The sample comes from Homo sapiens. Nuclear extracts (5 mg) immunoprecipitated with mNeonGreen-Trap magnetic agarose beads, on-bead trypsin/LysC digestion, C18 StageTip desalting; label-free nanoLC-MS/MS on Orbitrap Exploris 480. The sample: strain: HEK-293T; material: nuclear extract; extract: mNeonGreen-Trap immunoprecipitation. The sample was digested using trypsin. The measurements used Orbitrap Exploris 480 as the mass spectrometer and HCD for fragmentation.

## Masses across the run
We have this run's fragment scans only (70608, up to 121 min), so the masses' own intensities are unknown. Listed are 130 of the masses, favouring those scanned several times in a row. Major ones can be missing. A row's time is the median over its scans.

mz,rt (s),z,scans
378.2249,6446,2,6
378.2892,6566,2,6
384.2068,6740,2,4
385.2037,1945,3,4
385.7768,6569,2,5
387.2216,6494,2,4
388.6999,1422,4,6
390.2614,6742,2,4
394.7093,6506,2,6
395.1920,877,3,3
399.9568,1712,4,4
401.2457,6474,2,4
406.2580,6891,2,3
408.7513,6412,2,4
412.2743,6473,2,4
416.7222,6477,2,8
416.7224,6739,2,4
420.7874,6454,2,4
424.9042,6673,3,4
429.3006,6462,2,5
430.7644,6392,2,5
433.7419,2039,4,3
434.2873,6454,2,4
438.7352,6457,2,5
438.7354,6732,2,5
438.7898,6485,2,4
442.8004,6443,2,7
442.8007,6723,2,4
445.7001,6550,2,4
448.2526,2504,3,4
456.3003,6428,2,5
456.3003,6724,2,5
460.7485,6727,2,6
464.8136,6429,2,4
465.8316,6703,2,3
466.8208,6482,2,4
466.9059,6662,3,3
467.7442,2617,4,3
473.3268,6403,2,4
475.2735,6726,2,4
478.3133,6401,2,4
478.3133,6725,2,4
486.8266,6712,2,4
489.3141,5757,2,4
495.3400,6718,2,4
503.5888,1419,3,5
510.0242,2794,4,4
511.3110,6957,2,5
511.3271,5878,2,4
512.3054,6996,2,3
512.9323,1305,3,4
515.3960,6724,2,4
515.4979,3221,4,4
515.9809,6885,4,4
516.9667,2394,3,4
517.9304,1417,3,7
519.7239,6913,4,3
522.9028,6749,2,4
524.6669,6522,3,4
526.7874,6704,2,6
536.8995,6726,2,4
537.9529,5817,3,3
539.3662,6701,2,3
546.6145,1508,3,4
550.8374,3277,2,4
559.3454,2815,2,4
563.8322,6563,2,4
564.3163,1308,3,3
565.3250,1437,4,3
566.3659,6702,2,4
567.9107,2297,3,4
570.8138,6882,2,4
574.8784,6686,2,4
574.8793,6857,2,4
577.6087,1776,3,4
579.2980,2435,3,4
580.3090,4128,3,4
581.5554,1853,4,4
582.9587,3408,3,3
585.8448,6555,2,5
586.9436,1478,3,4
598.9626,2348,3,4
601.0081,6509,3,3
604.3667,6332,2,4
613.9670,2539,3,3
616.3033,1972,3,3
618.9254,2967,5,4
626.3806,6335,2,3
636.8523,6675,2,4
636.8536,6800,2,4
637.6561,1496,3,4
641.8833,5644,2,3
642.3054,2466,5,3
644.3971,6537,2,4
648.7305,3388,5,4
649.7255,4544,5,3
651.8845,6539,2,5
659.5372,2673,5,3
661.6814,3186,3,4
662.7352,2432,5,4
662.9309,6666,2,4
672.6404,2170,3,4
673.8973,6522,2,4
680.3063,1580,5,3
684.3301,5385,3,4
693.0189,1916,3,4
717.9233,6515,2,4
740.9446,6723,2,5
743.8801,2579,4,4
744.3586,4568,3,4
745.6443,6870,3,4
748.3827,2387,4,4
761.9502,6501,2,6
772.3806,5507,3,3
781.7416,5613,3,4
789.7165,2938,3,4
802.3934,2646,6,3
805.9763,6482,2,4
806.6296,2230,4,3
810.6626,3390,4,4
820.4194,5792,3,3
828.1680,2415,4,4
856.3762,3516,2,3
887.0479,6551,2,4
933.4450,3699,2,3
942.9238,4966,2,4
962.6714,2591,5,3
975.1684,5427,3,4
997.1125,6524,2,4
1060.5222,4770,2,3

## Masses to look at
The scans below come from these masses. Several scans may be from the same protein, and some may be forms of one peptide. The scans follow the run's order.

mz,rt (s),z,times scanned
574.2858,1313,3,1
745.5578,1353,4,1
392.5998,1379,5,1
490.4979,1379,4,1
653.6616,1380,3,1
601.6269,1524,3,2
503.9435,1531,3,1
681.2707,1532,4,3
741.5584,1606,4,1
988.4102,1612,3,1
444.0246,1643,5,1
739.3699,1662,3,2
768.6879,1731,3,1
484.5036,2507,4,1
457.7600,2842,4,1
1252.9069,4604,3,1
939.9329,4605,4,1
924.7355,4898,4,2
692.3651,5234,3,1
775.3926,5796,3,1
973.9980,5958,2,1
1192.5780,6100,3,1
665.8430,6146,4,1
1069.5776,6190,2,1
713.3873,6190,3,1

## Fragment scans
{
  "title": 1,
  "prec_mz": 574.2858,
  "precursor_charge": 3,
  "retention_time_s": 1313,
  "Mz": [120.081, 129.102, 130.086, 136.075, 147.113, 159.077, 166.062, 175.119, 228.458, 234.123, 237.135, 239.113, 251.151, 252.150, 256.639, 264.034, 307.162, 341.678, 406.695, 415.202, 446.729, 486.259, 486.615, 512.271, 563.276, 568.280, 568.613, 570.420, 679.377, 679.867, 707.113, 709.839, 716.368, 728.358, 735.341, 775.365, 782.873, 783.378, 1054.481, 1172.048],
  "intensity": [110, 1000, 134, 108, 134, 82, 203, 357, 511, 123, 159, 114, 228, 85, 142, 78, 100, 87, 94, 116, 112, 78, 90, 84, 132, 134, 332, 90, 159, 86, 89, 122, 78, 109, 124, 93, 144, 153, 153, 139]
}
Assignment: RFAHTSEFNYHRR [90%]
Peak assignments:
- y(1), 175.119
- y(6)++, 446.729
- y(12)++, 782.873
- b(4), 512.271
- b(4)++, 256.639
- b(5)++, 307.162
- b(7)++, 415.202
- y(5)-NH3, 728.358
- b(6)-H2O++, 341.678
- precursor-H2O+++, 568.280
- precursor-NH3+++, 568.613
- immonium F, 120.081
- immonium Y, 136.075
- y(12)++ M+1, 783.378

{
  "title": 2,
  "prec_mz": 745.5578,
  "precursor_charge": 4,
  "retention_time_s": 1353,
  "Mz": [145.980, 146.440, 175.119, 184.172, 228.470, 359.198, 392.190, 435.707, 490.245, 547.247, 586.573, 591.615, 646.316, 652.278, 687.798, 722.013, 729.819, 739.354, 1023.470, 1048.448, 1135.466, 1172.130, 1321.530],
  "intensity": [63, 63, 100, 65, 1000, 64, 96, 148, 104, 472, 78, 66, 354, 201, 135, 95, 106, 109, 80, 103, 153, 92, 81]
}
Assignment: TRSSDVHSSGSSDAHM(ox)DASGPSDSDMPSR [90%]
Peak assignments:
- y(1), 175.119
- y(4), 490.245
- y(11), 1135.466
- y(13), 1321.530
- b(5), 547.247
- b(6), 646.316
- b(7)++, 392.190
- b(8)++, 435.707
- b(13)++, 652.278
- b(14)++, 687.798

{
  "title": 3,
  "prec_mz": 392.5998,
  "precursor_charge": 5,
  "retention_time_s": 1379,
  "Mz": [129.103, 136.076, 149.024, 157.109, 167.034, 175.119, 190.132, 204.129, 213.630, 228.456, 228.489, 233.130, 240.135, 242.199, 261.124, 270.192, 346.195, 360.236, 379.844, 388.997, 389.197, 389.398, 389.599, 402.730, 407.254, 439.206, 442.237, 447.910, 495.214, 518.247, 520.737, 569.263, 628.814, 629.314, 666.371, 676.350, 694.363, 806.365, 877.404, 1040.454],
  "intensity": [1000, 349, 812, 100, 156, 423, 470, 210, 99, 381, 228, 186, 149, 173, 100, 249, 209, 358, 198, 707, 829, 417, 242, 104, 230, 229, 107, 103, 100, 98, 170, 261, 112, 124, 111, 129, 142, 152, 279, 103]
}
Assignment: RIHTGEKPYQCKVC(diox)HK [30%]; RIHTGEKPYQC(diox)KVCHK [5%]
The doubt is over which residue is modified.
Peak assignments for the first candidate:
- y(4), 518.247
- y(7), 877.404
- y(7)++, 439.206
- y(8), 1040.454
- y(8)++, 520.737
- y(9)++, 569.263
- y(9)+++, 379.844
- b(2), 270.192
- b(3), 407.254
- b(3)++, 204.129
- b(6), 694.363
- y(1)-H2O, 129.103
- y(5)-NH3, 629.314
- b(6)-H2O, 676.350
- b(7)-H2O++, 402.730
- a(2), 242.199
- a(6), 666.371
- precursor-H2O^5, 388.997
- precursor-NH3^5, 389.197
- internal-PY-CO, 233.130
- internal-PY, 261.124
- immonium Y, 136.076
- precursor-NH3^5 M+1, 389.398
- precursor-NH3^5 M+2, 389.599

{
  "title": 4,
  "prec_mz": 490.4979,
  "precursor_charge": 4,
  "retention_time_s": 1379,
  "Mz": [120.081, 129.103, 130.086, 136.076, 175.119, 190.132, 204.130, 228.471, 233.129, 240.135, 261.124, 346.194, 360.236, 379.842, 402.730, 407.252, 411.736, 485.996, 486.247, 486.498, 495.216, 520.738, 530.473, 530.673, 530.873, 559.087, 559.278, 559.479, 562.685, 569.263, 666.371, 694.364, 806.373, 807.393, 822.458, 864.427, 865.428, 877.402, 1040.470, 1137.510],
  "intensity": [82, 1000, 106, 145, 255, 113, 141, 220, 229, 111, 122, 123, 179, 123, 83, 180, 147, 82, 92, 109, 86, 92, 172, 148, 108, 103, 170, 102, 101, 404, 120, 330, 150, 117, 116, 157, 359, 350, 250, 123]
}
Assignment: RIHTGEKPYQC(diox)KVCHK [35%]
Peak assignments:
- y(4), 486.247
- y(7), 877.402
- y(8), 1040.470
- y(8)++, 520.738
- y(9), 1137.510
- y(9)++, 569.263
- y(9)+++, 379.842
- b(3), 407.252
- b(3)++, 204.130
- b(6), 694.364
- b(7), 822.458
- b(7)++, 411.736
- b(14)+++, 559.278
- y(1)-H2O, 129.103
- y(1)-NH3, 130.086
- b(7)-H2O++, 402.730
- a(6), 666.371
- precursor-H2O++++, 485.996
- internal-PY-CO, 233.129
- internal-PY, 261.124
- immonium Y, 136.076

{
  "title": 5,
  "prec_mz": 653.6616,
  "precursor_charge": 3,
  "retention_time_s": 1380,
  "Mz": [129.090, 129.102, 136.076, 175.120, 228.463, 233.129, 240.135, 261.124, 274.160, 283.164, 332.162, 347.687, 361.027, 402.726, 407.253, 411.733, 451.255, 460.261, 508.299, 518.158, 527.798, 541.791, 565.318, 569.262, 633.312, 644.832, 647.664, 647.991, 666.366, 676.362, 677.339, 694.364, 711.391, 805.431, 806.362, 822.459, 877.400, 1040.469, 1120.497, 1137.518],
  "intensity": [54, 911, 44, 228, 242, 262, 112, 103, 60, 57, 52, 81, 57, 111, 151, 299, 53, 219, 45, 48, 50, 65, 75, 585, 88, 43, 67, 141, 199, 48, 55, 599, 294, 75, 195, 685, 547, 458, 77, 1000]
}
Assignment: RIHTGEKPYQC(diox)KVCHK [20%]; RIHTGEKPYQCKVC(diox)HK [20%]
The doubt is over which residue is modified.
Peak assignments for the first candidate:
- y(7), 877.400
- y(8), 1040.469
- y(9), 1137.518
- y(9)++, 569.262
- y(10)++, 633.312
- b(3), 407.253
- b(4), 508.299
- b(5), 565.318
- b(5)++, 283.164
- b(6), 694.364
- b(6)++, 347.687
- b(7), 822.459
- b(7)++, 411.733
- b(8)++, 460.261
- b(9)++, 541.791
- y(1)-H2O, 129.102
- y(9)-NH3, 1120.497
- b(5)-H2O++, 274.160
- b(6)-NH3, 677.339
- b(7)-NH3, 805.431
- b(7)-H2O++, 402.726
- b(8)-H2O++, 451.255
- a(6), 666.366
- precursor-H2O+++, 647.664
- precursor-NH3+++, 647.991
- internal-PY-CO, 233.129
- internal-PY, 261.124
- immonium Y, 136.076

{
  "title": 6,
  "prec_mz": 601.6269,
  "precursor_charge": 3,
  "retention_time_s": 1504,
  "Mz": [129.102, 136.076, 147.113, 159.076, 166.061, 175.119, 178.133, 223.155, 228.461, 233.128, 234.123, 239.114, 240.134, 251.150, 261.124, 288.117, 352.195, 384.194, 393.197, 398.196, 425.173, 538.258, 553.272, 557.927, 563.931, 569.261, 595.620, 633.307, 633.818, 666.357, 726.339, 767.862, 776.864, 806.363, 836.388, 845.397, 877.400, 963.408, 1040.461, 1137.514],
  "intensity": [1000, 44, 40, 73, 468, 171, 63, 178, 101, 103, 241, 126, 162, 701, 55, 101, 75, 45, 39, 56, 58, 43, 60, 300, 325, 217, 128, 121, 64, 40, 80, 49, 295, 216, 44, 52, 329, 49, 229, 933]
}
Assignment: IHTGEKPYQC(diox)KVCHK [45%]; IHTGEKPYQCKVC(diox)HK [40%]
The doubt is over which residue is modified.
Peak assignments for the first candidate:
- y(1), 147.113
- y(7), 877.400
- y(8), 1040.461
- y(9), 1137.514
- y(9)++, 569.261
- y(10)++, 633.307
- y(12)++, 726.339
- y(13)++, 776.864
- y(14)++, 845.397
- y(14)+++, 563.931
- b(2), 251.150
- b(3), 352.195
- b(5), 538.258
- b(6), 666.357
- y(1)-H2O, 129.102
- y(13)-H2O++, 767.862
- y(14)-H2O++, 836.388
- a(2), 223.155
- precursor-H2O+++, 595.620
- internal-TG, 159.076
- internal-PY-CO, 233.128
- internal-HT, 239.114
- internal-PY, 261.124
- internal-TGE, 288.117
- internal-HTGE, 425.173
- immonium Y, 136.076

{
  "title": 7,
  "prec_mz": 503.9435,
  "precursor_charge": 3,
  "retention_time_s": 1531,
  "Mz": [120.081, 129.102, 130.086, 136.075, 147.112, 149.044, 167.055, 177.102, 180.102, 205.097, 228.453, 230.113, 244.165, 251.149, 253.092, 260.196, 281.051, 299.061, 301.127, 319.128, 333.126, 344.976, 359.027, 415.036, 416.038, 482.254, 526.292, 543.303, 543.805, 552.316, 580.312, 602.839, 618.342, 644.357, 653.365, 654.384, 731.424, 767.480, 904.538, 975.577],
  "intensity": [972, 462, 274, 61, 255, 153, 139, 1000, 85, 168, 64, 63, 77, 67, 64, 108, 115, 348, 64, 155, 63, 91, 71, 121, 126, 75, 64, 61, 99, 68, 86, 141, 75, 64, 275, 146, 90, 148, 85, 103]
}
Assignment: GFTTQAHLKEHLK [99%]
Peak assignments:
- y(1), 147.112
- y(2), 260.196
- y(4), 526.292
- y(5), 654.384
- y(6), 767.480
- y(7), 904.538
- y(8), 975.577
- y(9)++, 552.316
- y(10)++, 602.839
- y(11)++, 653.365
- b(2), 205.097
- y(1)-H2O, 129.102
- y(1)-NH3, 130.086
- y(9)-NH3++, 543.805
- y(11)-H2O++, 644.357
- a(2), 177.102
- internal-TQ, 230.113
- internal-HL, 251.149
- immonium F, 120.081

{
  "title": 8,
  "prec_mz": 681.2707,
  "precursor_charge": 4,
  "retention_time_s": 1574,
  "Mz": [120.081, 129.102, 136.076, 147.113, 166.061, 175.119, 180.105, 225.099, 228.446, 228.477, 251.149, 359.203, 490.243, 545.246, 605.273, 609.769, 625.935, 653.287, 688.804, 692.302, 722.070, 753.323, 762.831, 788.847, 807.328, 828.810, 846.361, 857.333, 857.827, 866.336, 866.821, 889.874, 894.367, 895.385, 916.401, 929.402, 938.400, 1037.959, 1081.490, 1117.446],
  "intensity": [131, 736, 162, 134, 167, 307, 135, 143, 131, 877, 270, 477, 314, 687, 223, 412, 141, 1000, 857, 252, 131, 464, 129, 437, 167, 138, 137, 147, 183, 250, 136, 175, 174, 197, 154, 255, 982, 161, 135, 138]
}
Assignment: SSDVHSSGSSDAHM(ox)DASGPSDSDMPSR [90%]
Peak assignments:
- y(1), 175.119
- y(3), 359.203
- y(3)++, 180.105
- y(4), 490.243
- y(5), 605.273
- y(6), 692.302
- y(7), 807.328
- y(8), 894.367
- b(12), 1117.446
- b(18)++, 866.336
- b(17)-H2O++, 828.810

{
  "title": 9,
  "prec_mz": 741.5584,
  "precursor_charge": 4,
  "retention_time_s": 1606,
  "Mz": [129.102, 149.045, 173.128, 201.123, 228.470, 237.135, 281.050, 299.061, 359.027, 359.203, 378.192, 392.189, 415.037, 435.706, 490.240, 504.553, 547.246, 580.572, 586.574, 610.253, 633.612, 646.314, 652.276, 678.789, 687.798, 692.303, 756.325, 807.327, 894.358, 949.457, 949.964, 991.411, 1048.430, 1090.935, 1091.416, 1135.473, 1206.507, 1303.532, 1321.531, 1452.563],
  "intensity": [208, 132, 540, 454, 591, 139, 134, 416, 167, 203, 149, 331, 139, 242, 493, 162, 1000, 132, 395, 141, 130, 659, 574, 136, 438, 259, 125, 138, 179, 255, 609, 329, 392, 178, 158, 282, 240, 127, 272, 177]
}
Compared with scan 2, this peptide measures about 16.00 Da lighter. Recurring here: scan 2's b(6), b(7)++, b(8)++, b(13)++, b(14)++, y(4), y(11) and y(13).
Assignment: TRSSDVHSSGSSDAHMDASGPSDSDMPSR [99%]
Peak assignments:
- y(3), 359.203
- y(4), 490.240
- y(6), 692.303
- y(7), 807.327
- y(8), 894.358
- y(9), 991.411
- y(10), 1048.430
- y(11), 1135.473
- y(12), 1206.507
- y(13), 1321.531
- y(14), 1452.563
- y(22)++, 1090.935
- b(5), 547.246
- b(6), 646.314
- b(7)++, 392.189
- b(8)++, 435.706
- b(13), 1303.532
- b(13)++, 652.276
- b(14)++, 687.798
- b(15)++, 756.325
- b(15)+++, 504.553
- b(17)+++, 586.574
- b(18)+++, 610.253
- b(14)-H2O++, 678.789
- internal-VH, 237.135

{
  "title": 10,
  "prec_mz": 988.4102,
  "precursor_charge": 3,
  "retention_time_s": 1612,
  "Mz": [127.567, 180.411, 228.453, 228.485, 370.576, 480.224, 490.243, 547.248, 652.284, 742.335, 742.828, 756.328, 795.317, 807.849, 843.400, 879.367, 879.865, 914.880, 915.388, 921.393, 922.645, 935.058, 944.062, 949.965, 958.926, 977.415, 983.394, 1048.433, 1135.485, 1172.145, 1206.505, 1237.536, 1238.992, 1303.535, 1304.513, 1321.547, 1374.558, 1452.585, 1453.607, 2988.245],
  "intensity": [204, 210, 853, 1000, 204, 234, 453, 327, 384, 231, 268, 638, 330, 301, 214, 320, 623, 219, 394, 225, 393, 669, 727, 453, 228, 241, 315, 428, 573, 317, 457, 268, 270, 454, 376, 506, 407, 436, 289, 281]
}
The same neutral mass as scan 9, in a different charge state and at about the same time. Shared peaks include scan 9's b(13)++, b(15)++, y(4), y(10), y(11), y(12), y(13) and y(14).
Assignment: TRSSDVHSSGSSDAHMDASGPSDSDMPSR [90%]
Peak assignments:
- y(4), 490.243
- y(10), 1048.433
- y(11), 1135.485
- y(12), 1206.505
- y(13), 1321.547
- y(14), 1452.585
- y(15)++, 795.317
- b(5), 547.248
- b(13), 1303.535
- b(13)++, 652.284
- b(15)++, 756.328
- b(17)++, 879.367
- b(18)++, 914.880
- y(13)-NH3, 1304.513
- b(17)++ M+1, 879.865
- b(18)++ M+1, 915.388

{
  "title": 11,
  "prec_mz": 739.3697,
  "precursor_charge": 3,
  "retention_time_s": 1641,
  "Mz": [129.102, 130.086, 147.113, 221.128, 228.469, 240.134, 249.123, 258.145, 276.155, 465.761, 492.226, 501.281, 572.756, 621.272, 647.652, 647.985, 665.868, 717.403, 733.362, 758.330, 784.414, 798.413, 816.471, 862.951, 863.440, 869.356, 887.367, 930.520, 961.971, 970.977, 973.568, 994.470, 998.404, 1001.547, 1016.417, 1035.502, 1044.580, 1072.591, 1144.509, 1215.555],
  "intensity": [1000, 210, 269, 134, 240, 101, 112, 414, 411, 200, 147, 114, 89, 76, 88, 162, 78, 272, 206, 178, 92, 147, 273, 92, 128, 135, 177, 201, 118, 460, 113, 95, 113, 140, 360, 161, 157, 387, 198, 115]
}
Assignment: TFVRGGVVNAAKEEHETDEK [99%]
Peak assignments:
- y(1), 147.113
- y(2), 276.155
- y(4), 492.226
- y(5), 621.272
- y(6), 758.330
- y(7), 887.367
- y(8), 1016.417
- y(9), 1144.509
- y(9)++, 572.756
- y(10), 1215.555
- b(2), 249.123
- b(7), 717.403
- b(8), 816.471
- b(9), 930.520
- b(9)++, 465.761
- b(10), 1001.547
- b(10)++, 501.281
- b(11), 1072.591
- b(15)++, 798.413
- b(18)++, 970.977
- b(19)++, 1035.502
- y(1)-H2O, 129.102
- y(1)-NH3, 130.086
- y(2)-H2O, 258.145
- y(7)-H2O, 869.356
- y(8)-H2O, 998.404
- b(18)-H2O++, 961.971
- a(2), 221.128
- precursor-H2O+++, 733.362

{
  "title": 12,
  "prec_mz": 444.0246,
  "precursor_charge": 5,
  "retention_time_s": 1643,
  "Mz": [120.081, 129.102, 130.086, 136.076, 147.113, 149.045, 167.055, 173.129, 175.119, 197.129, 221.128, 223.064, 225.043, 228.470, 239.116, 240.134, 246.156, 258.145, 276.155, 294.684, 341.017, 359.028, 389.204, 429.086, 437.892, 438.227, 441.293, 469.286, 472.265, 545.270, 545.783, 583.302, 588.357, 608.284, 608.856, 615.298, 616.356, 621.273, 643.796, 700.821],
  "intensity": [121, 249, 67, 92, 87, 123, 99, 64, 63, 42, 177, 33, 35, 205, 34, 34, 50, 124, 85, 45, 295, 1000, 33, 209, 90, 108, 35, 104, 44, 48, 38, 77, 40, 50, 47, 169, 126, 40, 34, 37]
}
Same neutral mass as scan 11, at another charge and at about the same time. The peaks in common include scan 11's y(1), y(2) and y(5).
Assignment: TFVRGGVVNAAKEEHETDEK [90%]
Peak assignments:
- y(1), 147.113
- y(2), 276.155
- y(5), 621.273
- y(10)++, 608.284
- y(11)++, 643.796
- y(12)++, 700.821
- y(1)-H2O, 129.102
- y(1)-NH3, 130.086
- y(2)-H2O, 258.145
- a(2), 221.128
- immonium F, 120.081

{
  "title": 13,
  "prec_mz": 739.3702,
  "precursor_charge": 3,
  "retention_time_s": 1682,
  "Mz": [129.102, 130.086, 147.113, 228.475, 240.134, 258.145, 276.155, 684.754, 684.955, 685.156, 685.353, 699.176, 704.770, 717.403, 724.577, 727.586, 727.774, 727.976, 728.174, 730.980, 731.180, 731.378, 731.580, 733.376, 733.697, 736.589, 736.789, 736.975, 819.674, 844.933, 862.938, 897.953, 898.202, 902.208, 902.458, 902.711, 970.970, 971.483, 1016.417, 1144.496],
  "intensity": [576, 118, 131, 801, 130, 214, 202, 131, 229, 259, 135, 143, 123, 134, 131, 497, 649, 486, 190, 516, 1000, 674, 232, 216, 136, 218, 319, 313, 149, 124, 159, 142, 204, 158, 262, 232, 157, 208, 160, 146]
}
Same precursor as scan 11. The peaks in common include scan 11's b(7), b(18)++, y(1), y(2), y(8) and y(9).
Assignment: TFVRGGVVNAAKEEHETDEK [90%]
Peak assignments:
- y(1), 147.113
- y(2), 276.155
- y(8), 1016.417
- y(9), 1144.496
- b(7), 717.403
- b(16)++, 862.938
- b(18)++, 970.970
- y(1)-H2O, 129.102
- y(1)-NH3, 130.086
- y(2)-H2O, 258.145
- precursor-NH3+++, 733.697

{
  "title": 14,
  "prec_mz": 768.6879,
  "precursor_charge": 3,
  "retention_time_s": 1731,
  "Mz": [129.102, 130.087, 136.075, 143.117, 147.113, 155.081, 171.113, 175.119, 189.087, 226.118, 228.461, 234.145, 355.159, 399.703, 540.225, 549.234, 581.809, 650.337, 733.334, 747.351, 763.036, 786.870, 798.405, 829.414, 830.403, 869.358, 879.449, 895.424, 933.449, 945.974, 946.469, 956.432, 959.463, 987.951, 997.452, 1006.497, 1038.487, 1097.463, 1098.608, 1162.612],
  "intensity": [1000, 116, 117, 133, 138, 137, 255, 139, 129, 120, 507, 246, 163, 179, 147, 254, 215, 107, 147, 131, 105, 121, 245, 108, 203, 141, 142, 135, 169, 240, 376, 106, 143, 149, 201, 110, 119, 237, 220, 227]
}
Assignment: SEEHHLYSNPIKEEM(ox)TESK [90%]
Peak assignments:
- y(1), 147.113
- y(2), 234.145
- y(7), 869.358
- y(8), 997.452
- b(6), 733.334
- b(9), 1097.463
- b(9)++, 549.234
- y(1)-H2O, 129.102
- y(1)-NH3, 130.087
- y(8)-CH4SO, 933.449
- b(9)-H2O++, 540.225
- a(2), 189.087
- precursor-CH4SO+++, 747.351
- immonium Y, 136.075

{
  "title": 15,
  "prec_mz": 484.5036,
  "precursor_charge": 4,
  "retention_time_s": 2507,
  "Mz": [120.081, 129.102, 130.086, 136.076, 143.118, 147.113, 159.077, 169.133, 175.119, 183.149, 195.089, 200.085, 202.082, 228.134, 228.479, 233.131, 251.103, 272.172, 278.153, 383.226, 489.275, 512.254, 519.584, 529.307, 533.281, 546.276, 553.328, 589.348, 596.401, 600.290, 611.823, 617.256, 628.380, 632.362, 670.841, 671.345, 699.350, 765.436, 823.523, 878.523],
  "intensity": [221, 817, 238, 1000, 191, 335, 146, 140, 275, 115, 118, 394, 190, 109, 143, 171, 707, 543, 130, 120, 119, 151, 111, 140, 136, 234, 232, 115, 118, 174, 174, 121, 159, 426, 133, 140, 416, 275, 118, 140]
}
Assignment: DYNKYEEGINIHLAKK [60%]
Peak assignments:
- y(1), 147.113
- y(7), 823.523
- y(1)-H2O, 129.102
- y(1)-NH3, 130.086
- y(10)-NH3++, 553.328
- a(2), 251.103
- immonium Y, 136.076
Probably mixed in: NSAGQTLSAVQLHVKEPR/4 at m/z 484.51, with y(1) 175.119, b(2) 202.082, y(2) 272.172, y(4) 529.307, y(5) 628.380, y(6) 765.436, y(7) 878.523

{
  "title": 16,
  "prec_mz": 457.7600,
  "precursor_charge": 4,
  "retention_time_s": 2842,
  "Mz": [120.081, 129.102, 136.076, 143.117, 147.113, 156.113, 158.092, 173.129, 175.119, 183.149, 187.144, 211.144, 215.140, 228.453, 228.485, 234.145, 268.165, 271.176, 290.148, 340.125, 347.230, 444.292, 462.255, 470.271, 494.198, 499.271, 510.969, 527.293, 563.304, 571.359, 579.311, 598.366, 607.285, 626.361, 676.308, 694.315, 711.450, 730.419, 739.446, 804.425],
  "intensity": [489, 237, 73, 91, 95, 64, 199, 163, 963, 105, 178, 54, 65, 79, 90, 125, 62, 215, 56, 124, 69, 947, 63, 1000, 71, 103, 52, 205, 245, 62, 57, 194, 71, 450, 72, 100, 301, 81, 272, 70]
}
Assignment: VQEAILKELGSEEVRK [60%]
Peak assignments:
- y(1), 147.113
- y(7), 804.425
- y(1)-H2O, 129.102
- y(10)-NH3++, 579.311
Probably mixed in: SDHPGISITDLSK/3 at m/z 457.23, with y(2) 234.145, b(3) 340.125, y(3) 347.230, y(4) 462.255, b(5) 494.198, y(5) 563.304, b(6) 607.285, b(7) 694.315

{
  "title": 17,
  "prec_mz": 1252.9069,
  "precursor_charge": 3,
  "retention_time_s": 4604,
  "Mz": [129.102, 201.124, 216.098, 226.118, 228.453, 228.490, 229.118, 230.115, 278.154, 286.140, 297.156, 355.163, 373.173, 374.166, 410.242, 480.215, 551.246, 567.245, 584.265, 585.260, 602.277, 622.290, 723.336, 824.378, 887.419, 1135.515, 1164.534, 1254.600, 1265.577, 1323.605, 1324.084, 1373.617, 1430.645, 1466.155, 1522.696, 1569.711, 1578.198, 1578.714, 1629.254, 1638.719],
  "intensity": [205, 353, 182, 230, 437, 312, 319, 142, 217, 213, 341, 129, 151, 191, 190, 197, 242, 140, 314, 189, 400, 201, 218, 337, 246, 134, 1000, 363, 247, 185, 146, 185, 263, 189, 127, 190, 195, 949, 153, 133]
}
Assignment: DLGSQTPQALTFNDGMSEVKDEQTPGWTTAASDMK [90%]
Peak assignments:
- y(2), 278.154
- y(4), 480.215
- y(5), 551.246
- y(6), 622.290
- y(7), 723.336
- y(8), 824.378
- y(11), 1164.534
- y(12), 1265.577
- y(14), 1522.696
- y(25)++, 1373.617
- y(29)++, 1578.198
- b(2), 229.118
- b(3), 286.140
- b(4), 373.173
- b(6), 602.277
- y(1)-H2O, 129.102
- y(29)-NH3++, 1569.711
- b(4)-H2O, 355.163
- b(6)-H2O, 584.265
- b(6)-NH3, 585.260
- a(2), 201.124
- internal-SQ, 216.098
- internal-PQ, 226.118
- internal-QT, 230.115
- internal-PQA, 297.156
- internal-GSQT, 374.166
- internal-PQAL, 410.242

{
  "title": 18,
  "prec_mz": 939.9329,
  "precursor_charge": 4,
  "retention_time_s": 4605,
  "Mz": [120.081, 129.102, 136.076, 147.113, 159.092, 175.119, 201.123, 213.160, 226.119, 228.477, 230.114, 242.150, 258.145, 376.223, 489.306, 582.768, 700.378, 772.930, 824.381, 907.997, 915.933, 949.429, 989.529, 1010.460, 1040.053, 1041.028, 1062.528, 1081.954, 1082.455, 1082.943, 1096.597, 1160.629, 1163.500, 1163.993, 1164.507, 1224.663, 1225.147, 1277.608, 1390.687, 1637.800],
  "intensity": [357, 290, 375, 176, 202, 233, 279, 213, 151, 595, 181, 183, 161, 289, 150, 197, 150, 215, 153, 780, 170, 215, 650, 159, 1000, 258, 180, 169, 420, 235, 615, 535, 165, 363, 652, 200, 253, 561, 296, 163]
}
Assignment: DLGSQTPQALTFNDGMSEVKDEQTPGWTTAASDMK [60%]
Peak assignments:
- y(1), 147.113
- y(8), 824.381
- y(9), 1010.460
- y(11)++, 582.768
- y(1)-H2O, 129.102
- a(2), 201.123
- a(3), 258.145
- immonium F, 120.081
- immonium W, 159.092

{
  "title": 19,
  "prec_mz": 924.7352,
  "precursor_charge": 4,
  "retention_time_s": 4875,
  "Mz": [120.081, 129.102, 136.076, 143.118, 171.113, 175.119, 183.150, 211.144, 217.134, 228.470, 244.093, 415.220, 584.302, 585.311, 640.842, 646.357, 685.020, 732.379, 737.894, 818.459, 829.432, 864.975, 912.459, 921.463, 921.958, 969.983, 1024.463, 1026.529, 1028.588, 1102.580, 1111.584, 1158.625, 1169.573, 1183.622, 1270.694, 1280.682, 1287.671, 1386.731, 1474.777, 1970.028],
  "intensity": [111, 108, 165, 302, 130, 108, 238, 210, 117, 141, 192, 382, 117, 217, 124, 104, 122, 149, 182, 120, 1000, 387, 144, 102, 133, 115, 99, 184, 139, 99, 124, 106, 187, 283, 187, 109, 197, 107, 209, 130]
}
Assignment: AVPIPPHPIYIPPSMMEHTLPPPPSGLPFNAQPR [60%]
Peak assignments:
- y(1), 175.119
- y(5), 585.311
- y(6), 732.379
- y(7), 829.432
- y(7)++, 415.220
- y(11), 1183.622
- y(12), 1280.682
- y(12)++, 640.842
- y(14), 1474.777
- y(14)++, 737.894
- b(2), 171.113
- b(20)++, 1111.584
- b(20)-H2O++, 1102.580
- a(2), 143.118
- internal-PI-CO, 183.150
- internal-PI, 211.144
- immonium F, 120.081
- immonium Y, 136.076

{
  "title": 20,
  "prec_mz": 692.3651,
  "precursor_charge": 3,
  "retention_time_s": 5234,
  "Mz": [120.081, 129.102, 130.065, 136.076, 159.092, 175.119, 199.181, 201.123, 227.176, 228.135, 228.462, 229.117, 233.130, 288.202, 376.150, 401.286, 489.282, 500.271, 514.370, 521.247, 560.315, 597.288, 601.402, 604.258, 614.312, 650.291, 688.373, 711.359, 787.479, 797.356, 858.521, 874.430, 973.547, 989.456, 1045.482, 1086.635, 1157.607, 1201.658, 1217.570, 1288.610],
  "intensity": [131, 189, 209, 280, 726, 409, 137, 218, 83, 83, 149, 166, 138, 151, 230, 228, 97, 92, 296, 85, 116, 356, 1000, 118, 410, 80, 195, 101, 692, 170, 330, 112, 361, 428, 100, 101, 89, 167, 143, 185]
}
Assignment: KLEENPYDLDAWSILIR [99%]
Peak assignments:
- y(1), 175.119
- y(2), 288.202
- y(3), 401.286
- y(4), 514.370
- y(5), 601.402
- y(6), 787.479
- y(7), 858.521
- y(8), 973.547
- y(9), 1086.635
- y(10), 1201.658
- b(4), 500.271
- b(5), 614.312
- b(6), 711.359
- b(7), 874.430
- b(8), 989.456
- b(10), 1217.570
- b(11), 1288.610
- b(5)-NH3, 597.288
- internal-IL-CO, 199.181
- internal-SI, 201.123
- internal-IL, 227.176
- internal-DL, 229.117
- internal-PYD, 376.150
- internal-PYDLD, 604.258
- immonium Y, 136.076
- immonium W, 159.092

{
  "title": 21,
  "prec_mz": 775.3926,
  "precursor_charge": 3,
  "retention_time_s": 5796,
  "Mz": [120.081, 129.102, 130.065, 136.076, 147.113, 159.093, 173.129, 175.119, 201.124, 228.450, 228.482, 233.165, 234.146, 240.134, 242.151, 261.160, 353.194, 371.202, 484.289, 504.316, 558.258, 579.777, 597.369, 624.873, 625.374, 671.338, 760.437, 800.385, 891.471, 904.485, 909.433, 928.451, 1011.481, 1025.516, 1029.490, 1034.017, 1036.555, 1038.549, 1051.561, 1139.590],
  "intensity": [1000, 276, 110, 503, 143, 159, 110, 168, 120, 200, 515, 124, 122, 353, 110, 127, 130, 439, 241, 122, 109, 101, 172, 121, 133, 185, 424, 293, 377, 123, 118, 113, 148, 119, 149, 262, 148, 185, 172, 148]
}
Assignment: GSLPPDFTIEQTFMYIIHSK [99%]
Peak assignments:
- y(1), 147.113
- y(2), 234.146
- y(3), 371.202
- y(4), 484.289
- y(5), 597.369
- y(6), 760.437
- y(7), 891.471
- y(8), 1038.549
- y(9), 1139.590
- y(17)++, 1034.017
- y(1)-H2O, 129.102
- y(3)-H2O, 353.194
- y(15)-NH3++, 928.451
- y(17)-NH3++, 1025.516
- b(3)-H2O, 240.134
- internal-SL-CO, 173.129
- internal-SL, 201.124
- internal-PPDFT, 558.258
- internal-PPDFTI, 671.338
- immonium F, 120.081
- immonium Y, 136.076

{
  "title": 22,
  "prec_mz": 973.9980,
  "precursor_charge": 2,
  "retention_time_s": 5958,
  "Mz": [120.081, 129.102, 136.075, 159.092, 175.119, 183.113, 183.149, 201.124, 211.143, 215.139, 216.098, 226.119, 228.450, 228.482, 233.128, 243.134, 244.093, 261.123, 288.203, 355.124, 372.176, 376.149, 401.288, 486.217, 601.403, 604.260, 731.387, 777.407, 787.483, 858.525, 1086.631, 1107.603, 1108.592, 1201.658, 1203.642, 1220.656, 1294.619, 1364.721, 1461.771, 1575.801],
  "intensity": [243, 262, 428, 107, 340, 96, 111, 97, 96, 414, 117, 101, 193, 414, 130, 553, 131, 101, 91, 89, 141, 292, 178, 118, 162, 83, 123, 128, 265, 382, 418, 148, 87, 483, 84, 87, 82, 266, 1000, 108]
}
Compared with scan 20, this peptide measures about 128.09 Da lighter. The peaks in common include scan 20's y(1), y(2), y(3), y(5), y(6), y(7), y(9) and y(10). Shifted by that mass: scan 20's b(4) to 372.176 (b(3) here), b(5) to 486.217 (b(4) here).
Assignment: LEENPYDLDAWSILIR [99%]
Peak assignments:
- y(1), 175.119
- y(2), 288.203
- y(3), 401.288
- y(5), 601.403
- y(6), 787.483
- y(7), 858.525
- y(9), 1086.631
- y(10), 1201.658
- y(11), 1364.721
- y(12), 1461.771
- y(12)++, 731.387
- y(13), 1575.801
- b(2), 243.134
- b(3), 372.176
- b(4), 486.217
- a(2), 215.139
- internal-SI-H2O, 183.113
- internal-SI, 201.124
- internal-EN-CO, 216.098
- internal-PY-CO, 233.128
- internal-EN, 244.093
- internal-PY, 261.123
- internal-PYD, 376.149
- internal-PYDLD, 604.260
- immonium Y, 136.075
- immonium W, 159.092

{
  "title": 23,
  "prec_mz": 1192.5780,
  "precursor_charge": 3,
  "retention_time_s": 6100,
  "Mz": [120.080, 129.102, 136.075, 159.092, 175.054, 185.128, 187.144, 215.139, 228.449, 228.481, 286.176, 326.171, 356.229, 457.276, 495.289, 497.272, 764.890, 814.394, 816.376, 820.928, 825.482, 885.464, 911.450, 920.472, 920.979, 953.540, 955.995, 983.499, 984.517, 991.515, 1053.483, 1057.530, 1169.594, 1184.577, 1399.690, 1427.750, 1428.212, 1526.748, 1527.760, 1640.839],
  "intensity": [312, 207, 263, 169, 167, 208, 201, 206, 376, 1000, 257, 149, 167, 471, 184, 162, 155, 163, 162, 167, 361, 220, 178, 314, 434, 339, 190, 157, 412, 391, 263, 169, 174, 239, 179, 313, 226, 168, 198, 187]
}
Assignment: KQVTPSAIQSETEQLQAAAMAAEAEQQLETIACS [90%]
Peak assignments:
- b(3), 356.229
- b(4), 457.276
- b(8), 825.482
- b(9), 953.540
- b(13), 1399.690
- b(14), 1527.760
- b(15), 1640.839
- b(15)++, 820.928
- b(17)++, 920.472
- b(18)++, 955.995
- b(19)++, 991.515
- b(2)-H2O++, 120.080
- internal-TIA, 286.176
- internal-PSAIQ, 497.272
- b(17)++ M+1, 920.979

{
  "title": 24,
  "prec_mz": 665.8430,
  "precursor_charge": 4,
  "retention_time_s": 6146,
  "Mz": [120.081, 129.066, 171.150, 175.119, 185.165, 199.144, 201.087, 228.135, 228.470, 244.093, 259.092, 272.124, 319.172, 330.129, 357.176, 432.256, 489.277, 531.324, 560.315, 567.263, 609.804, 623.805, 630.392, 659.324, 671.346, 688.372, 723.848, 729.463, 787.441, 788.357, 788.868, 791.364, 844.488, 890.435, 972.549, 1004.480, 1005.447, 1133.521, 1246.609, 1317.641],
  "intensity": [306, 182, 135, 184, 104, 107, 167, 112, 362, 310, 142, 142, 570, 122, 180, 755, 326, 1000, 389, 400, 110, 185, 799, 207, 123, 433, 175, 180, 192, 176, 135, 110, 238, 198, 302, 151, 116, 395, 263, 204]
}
Assignment: unknown

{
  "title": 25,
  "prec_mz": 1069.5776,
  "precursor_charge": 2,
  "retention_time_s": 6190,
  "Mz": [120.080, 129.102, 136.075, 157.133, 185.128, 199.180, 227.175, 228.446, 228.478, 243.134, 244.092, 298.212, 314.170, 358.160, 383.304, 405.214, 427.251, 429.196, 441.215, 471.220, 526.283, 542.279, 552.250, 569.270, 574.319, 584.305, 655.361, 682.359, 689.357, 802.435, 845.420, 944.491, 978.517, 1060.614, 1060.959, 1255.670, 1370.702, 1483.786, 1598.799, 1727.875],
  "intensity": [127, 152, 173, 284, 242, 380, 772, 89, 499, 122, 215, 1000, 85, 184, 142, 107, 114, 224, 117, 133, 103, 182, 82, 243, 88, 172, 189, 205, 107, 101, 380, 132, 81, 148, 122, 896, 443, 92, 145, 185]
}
Assignment: LLAIEDIDPTLVYIQYMK [99%]
Peak assignments:
- y(3), 441.215
- y(4), 569.270
- y(5), 682.359
- y(6), 845.420
- y(7), 944.491
- y(10), 1255.670
- y(11), 1370.702
- y(12), 1483.786
- y(13), 1598.799
- y(14), 1727.875
- b(2), 227.175
- b(3), 298.212
- b(6), 655.361
- y(1)-H2O, 129.102
- y(4)-NH3, 552.250
- a(2), 199.180
- internal-LA-CO, 157.133
- internal-LA, 185.128
- internal-IE, 243.134
- internal-AIE, 314.170
- internal-IED, 358.160
- internal-YIQ, 405.214
- internal-LAIE, 427.251
- internal-AIED, 429.196
- internal-PTLVY, 574.319
- immonium Y, 136.075

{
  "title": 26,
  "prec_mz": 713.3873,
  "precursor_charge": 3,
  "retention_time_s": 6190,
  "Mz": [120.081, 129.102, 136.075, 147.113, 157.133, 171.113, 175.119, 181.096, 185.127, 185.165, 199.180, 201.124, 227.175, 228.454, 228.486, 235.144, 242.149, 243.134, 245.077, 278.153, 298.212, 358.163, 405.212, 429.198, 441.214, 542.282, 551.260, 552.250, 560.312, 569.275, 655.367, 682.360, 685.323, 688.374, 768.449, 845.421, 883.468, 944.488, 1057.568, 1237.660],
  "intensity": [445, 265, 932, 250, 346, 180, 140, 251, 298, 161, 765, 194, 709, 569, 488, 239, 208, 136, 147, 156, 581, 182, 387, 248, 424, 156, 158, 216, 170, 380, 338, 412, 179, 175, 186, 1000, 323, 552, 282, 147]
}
Same neutral mass as scan 25, in a different charge state and at about the same time. The peaks in common include scan 25's b(2), b(3), b(6), y(3), y(4), y(5), y(6) and y(7).
Assignment: LLAIEDIDPTLVYIQYMK [99%]
Peak assignments:
- y(1), 147.113
- y(2), 278.153
- y(3), 441.214
- y(4), 569.275
- y(5), 682.360
- y(6), 845.421
- y(7), 944.488
- y(8), 1057.568
- b(2), 227.175
- b(3), 298.212
- b(6), 655.367
- b(7), 768.449
- b(8), 883.468
- y(1)-H2O, 129.102
- y(4)-H2O, 551.260
- y(4)-NH3, 552.250
- y(10)-H2O, 1237.660
- a(2), 199.180
- internal-LA-CO, 157.133
- internal-LA, 185.127
- internal-IQ, 242.149
- internal-IE, 243.134
- internal-ED, 245.077
- internal-YIQ, 405.212
- internal-AIED, 429.198
- immonium Y, 136.075

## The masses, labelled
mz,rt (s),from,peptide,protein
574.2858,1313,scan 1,RFAHTSEFNYHRR,ZBTB39
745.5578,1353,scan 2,TRSSDVHSSGSSDAHM(ox)DASGPSDSDMPSR,U2SURP
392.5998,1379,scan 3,RIHTGEKPYQCKVC(diox)HK (only a guess),"ZBTB39, if the peptide is right"
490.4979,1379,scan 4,RIHTGEKPYQC(diox)KVCHK (only a guess),"ZBTB39, if the peptide is right"
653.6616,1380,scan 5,RIHTGEKPYQC(diox)KVCHK (only a guess),"ZBTB39, if the peptide is right"
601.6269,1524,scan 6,IHTGEKPYQC(diox)KVCHK (site uncertain),ZBTB39
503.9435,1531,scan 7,GFTTQAHLKEHLK,ZBTB14
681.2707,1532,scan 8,SSDVHSSGSSDAHM(ox)DASGPSDSDMPSR,U2SURP
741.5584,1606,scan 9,TRSSDVHSSGSSDAHMDASGPSDSDMPSR,U2SURP
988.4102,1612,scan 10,TRSSDVHSSGSSDAHMDASGPSDSDMPSR,U2SURP
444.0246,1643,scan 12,TFVRGGVVNAAKEEHETDEK,U2SURP
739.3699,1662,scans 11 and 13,TFVRGGVVNAAKEEHETDEK,U2SURP
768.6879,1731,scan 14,SEEHHLYSNPIKEEM(ox)TESK,U2SURP
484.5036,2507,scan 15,DYNKYEEGINIHLAKK (uncertain),"CSTF3, if the peptide is right"
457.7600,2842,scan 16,VQEAILKELGSEEVRK (uncertain),"ZBTB14, if the peptide is right"
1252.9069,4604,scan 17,DLGSQTPQALTFNDGMSEVKDEQTPGWTTAASDMK,ZBTB14
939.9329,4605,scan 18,DLGSQTPQALTFNDGMSEVKDEQTPGWTTAASDMK (uncertain),"ZBTB14, if the peptide is right"
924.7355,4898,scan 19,AVPIPPHPIYIPPSMMEHTLPPPPSGLPFNAQPR (uncertain),"U2SURP, if the peptide is right"
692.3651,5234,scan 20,KLEENPYDLDAWSILIR,CSTF3
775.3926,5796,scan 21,GSLPPDFTIEQTFMYIIHSK,ZBTB39
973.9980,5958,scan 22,LEENPYDLDAWSILIR,CSTF3
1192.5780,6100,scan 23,KQVTPSAIQSETEQLQAAAMAAEAEQQLETIACS,ZBTB14
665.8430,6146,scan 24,unknown,-
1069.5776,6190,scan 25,LLAIEDIDPTLVYIQYMK,CSTF3
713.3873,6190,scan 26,LLAIEDIDPTLVYIQYMK,CSTF3

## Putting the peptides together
- Scans 1, 6 and 21: 3 peptides of Zinc finger and BTB domain-containing protein 39 (ZBTB39, O15060). These scans cover residues 613-640 and 685-704 of its 712 residues. Scans 3, 4 and 5 may belong here too.
- Scans 2, 8, 9, 10, 11, 12, 13 and 14: 4 peptides of U2 snRNP-associated SURP motif-containing protein (U2SURP, O15042). These scans cover residues 16-44, 134-153 and 811-829 of its 1029 residues. Scan 19 may belong here too.
- Scans 7, 17 and 23: 3 peptides of Zinc finger and BTB domain-containing protein 14 (ZBTB14, O43829). These scans cover residues 230-264, 313-325 and 416-449 of its 449 residues. Scans 16 and 18 may belong here too.
- Scans 20, 22, 25 and 26: 3 peptides of Cleavage stimulation factor subunit 3 (CSTF3, Q12996). These scans cover residues 24-40 and 366-383 of its 717 residues. Scan 15 may belong here too.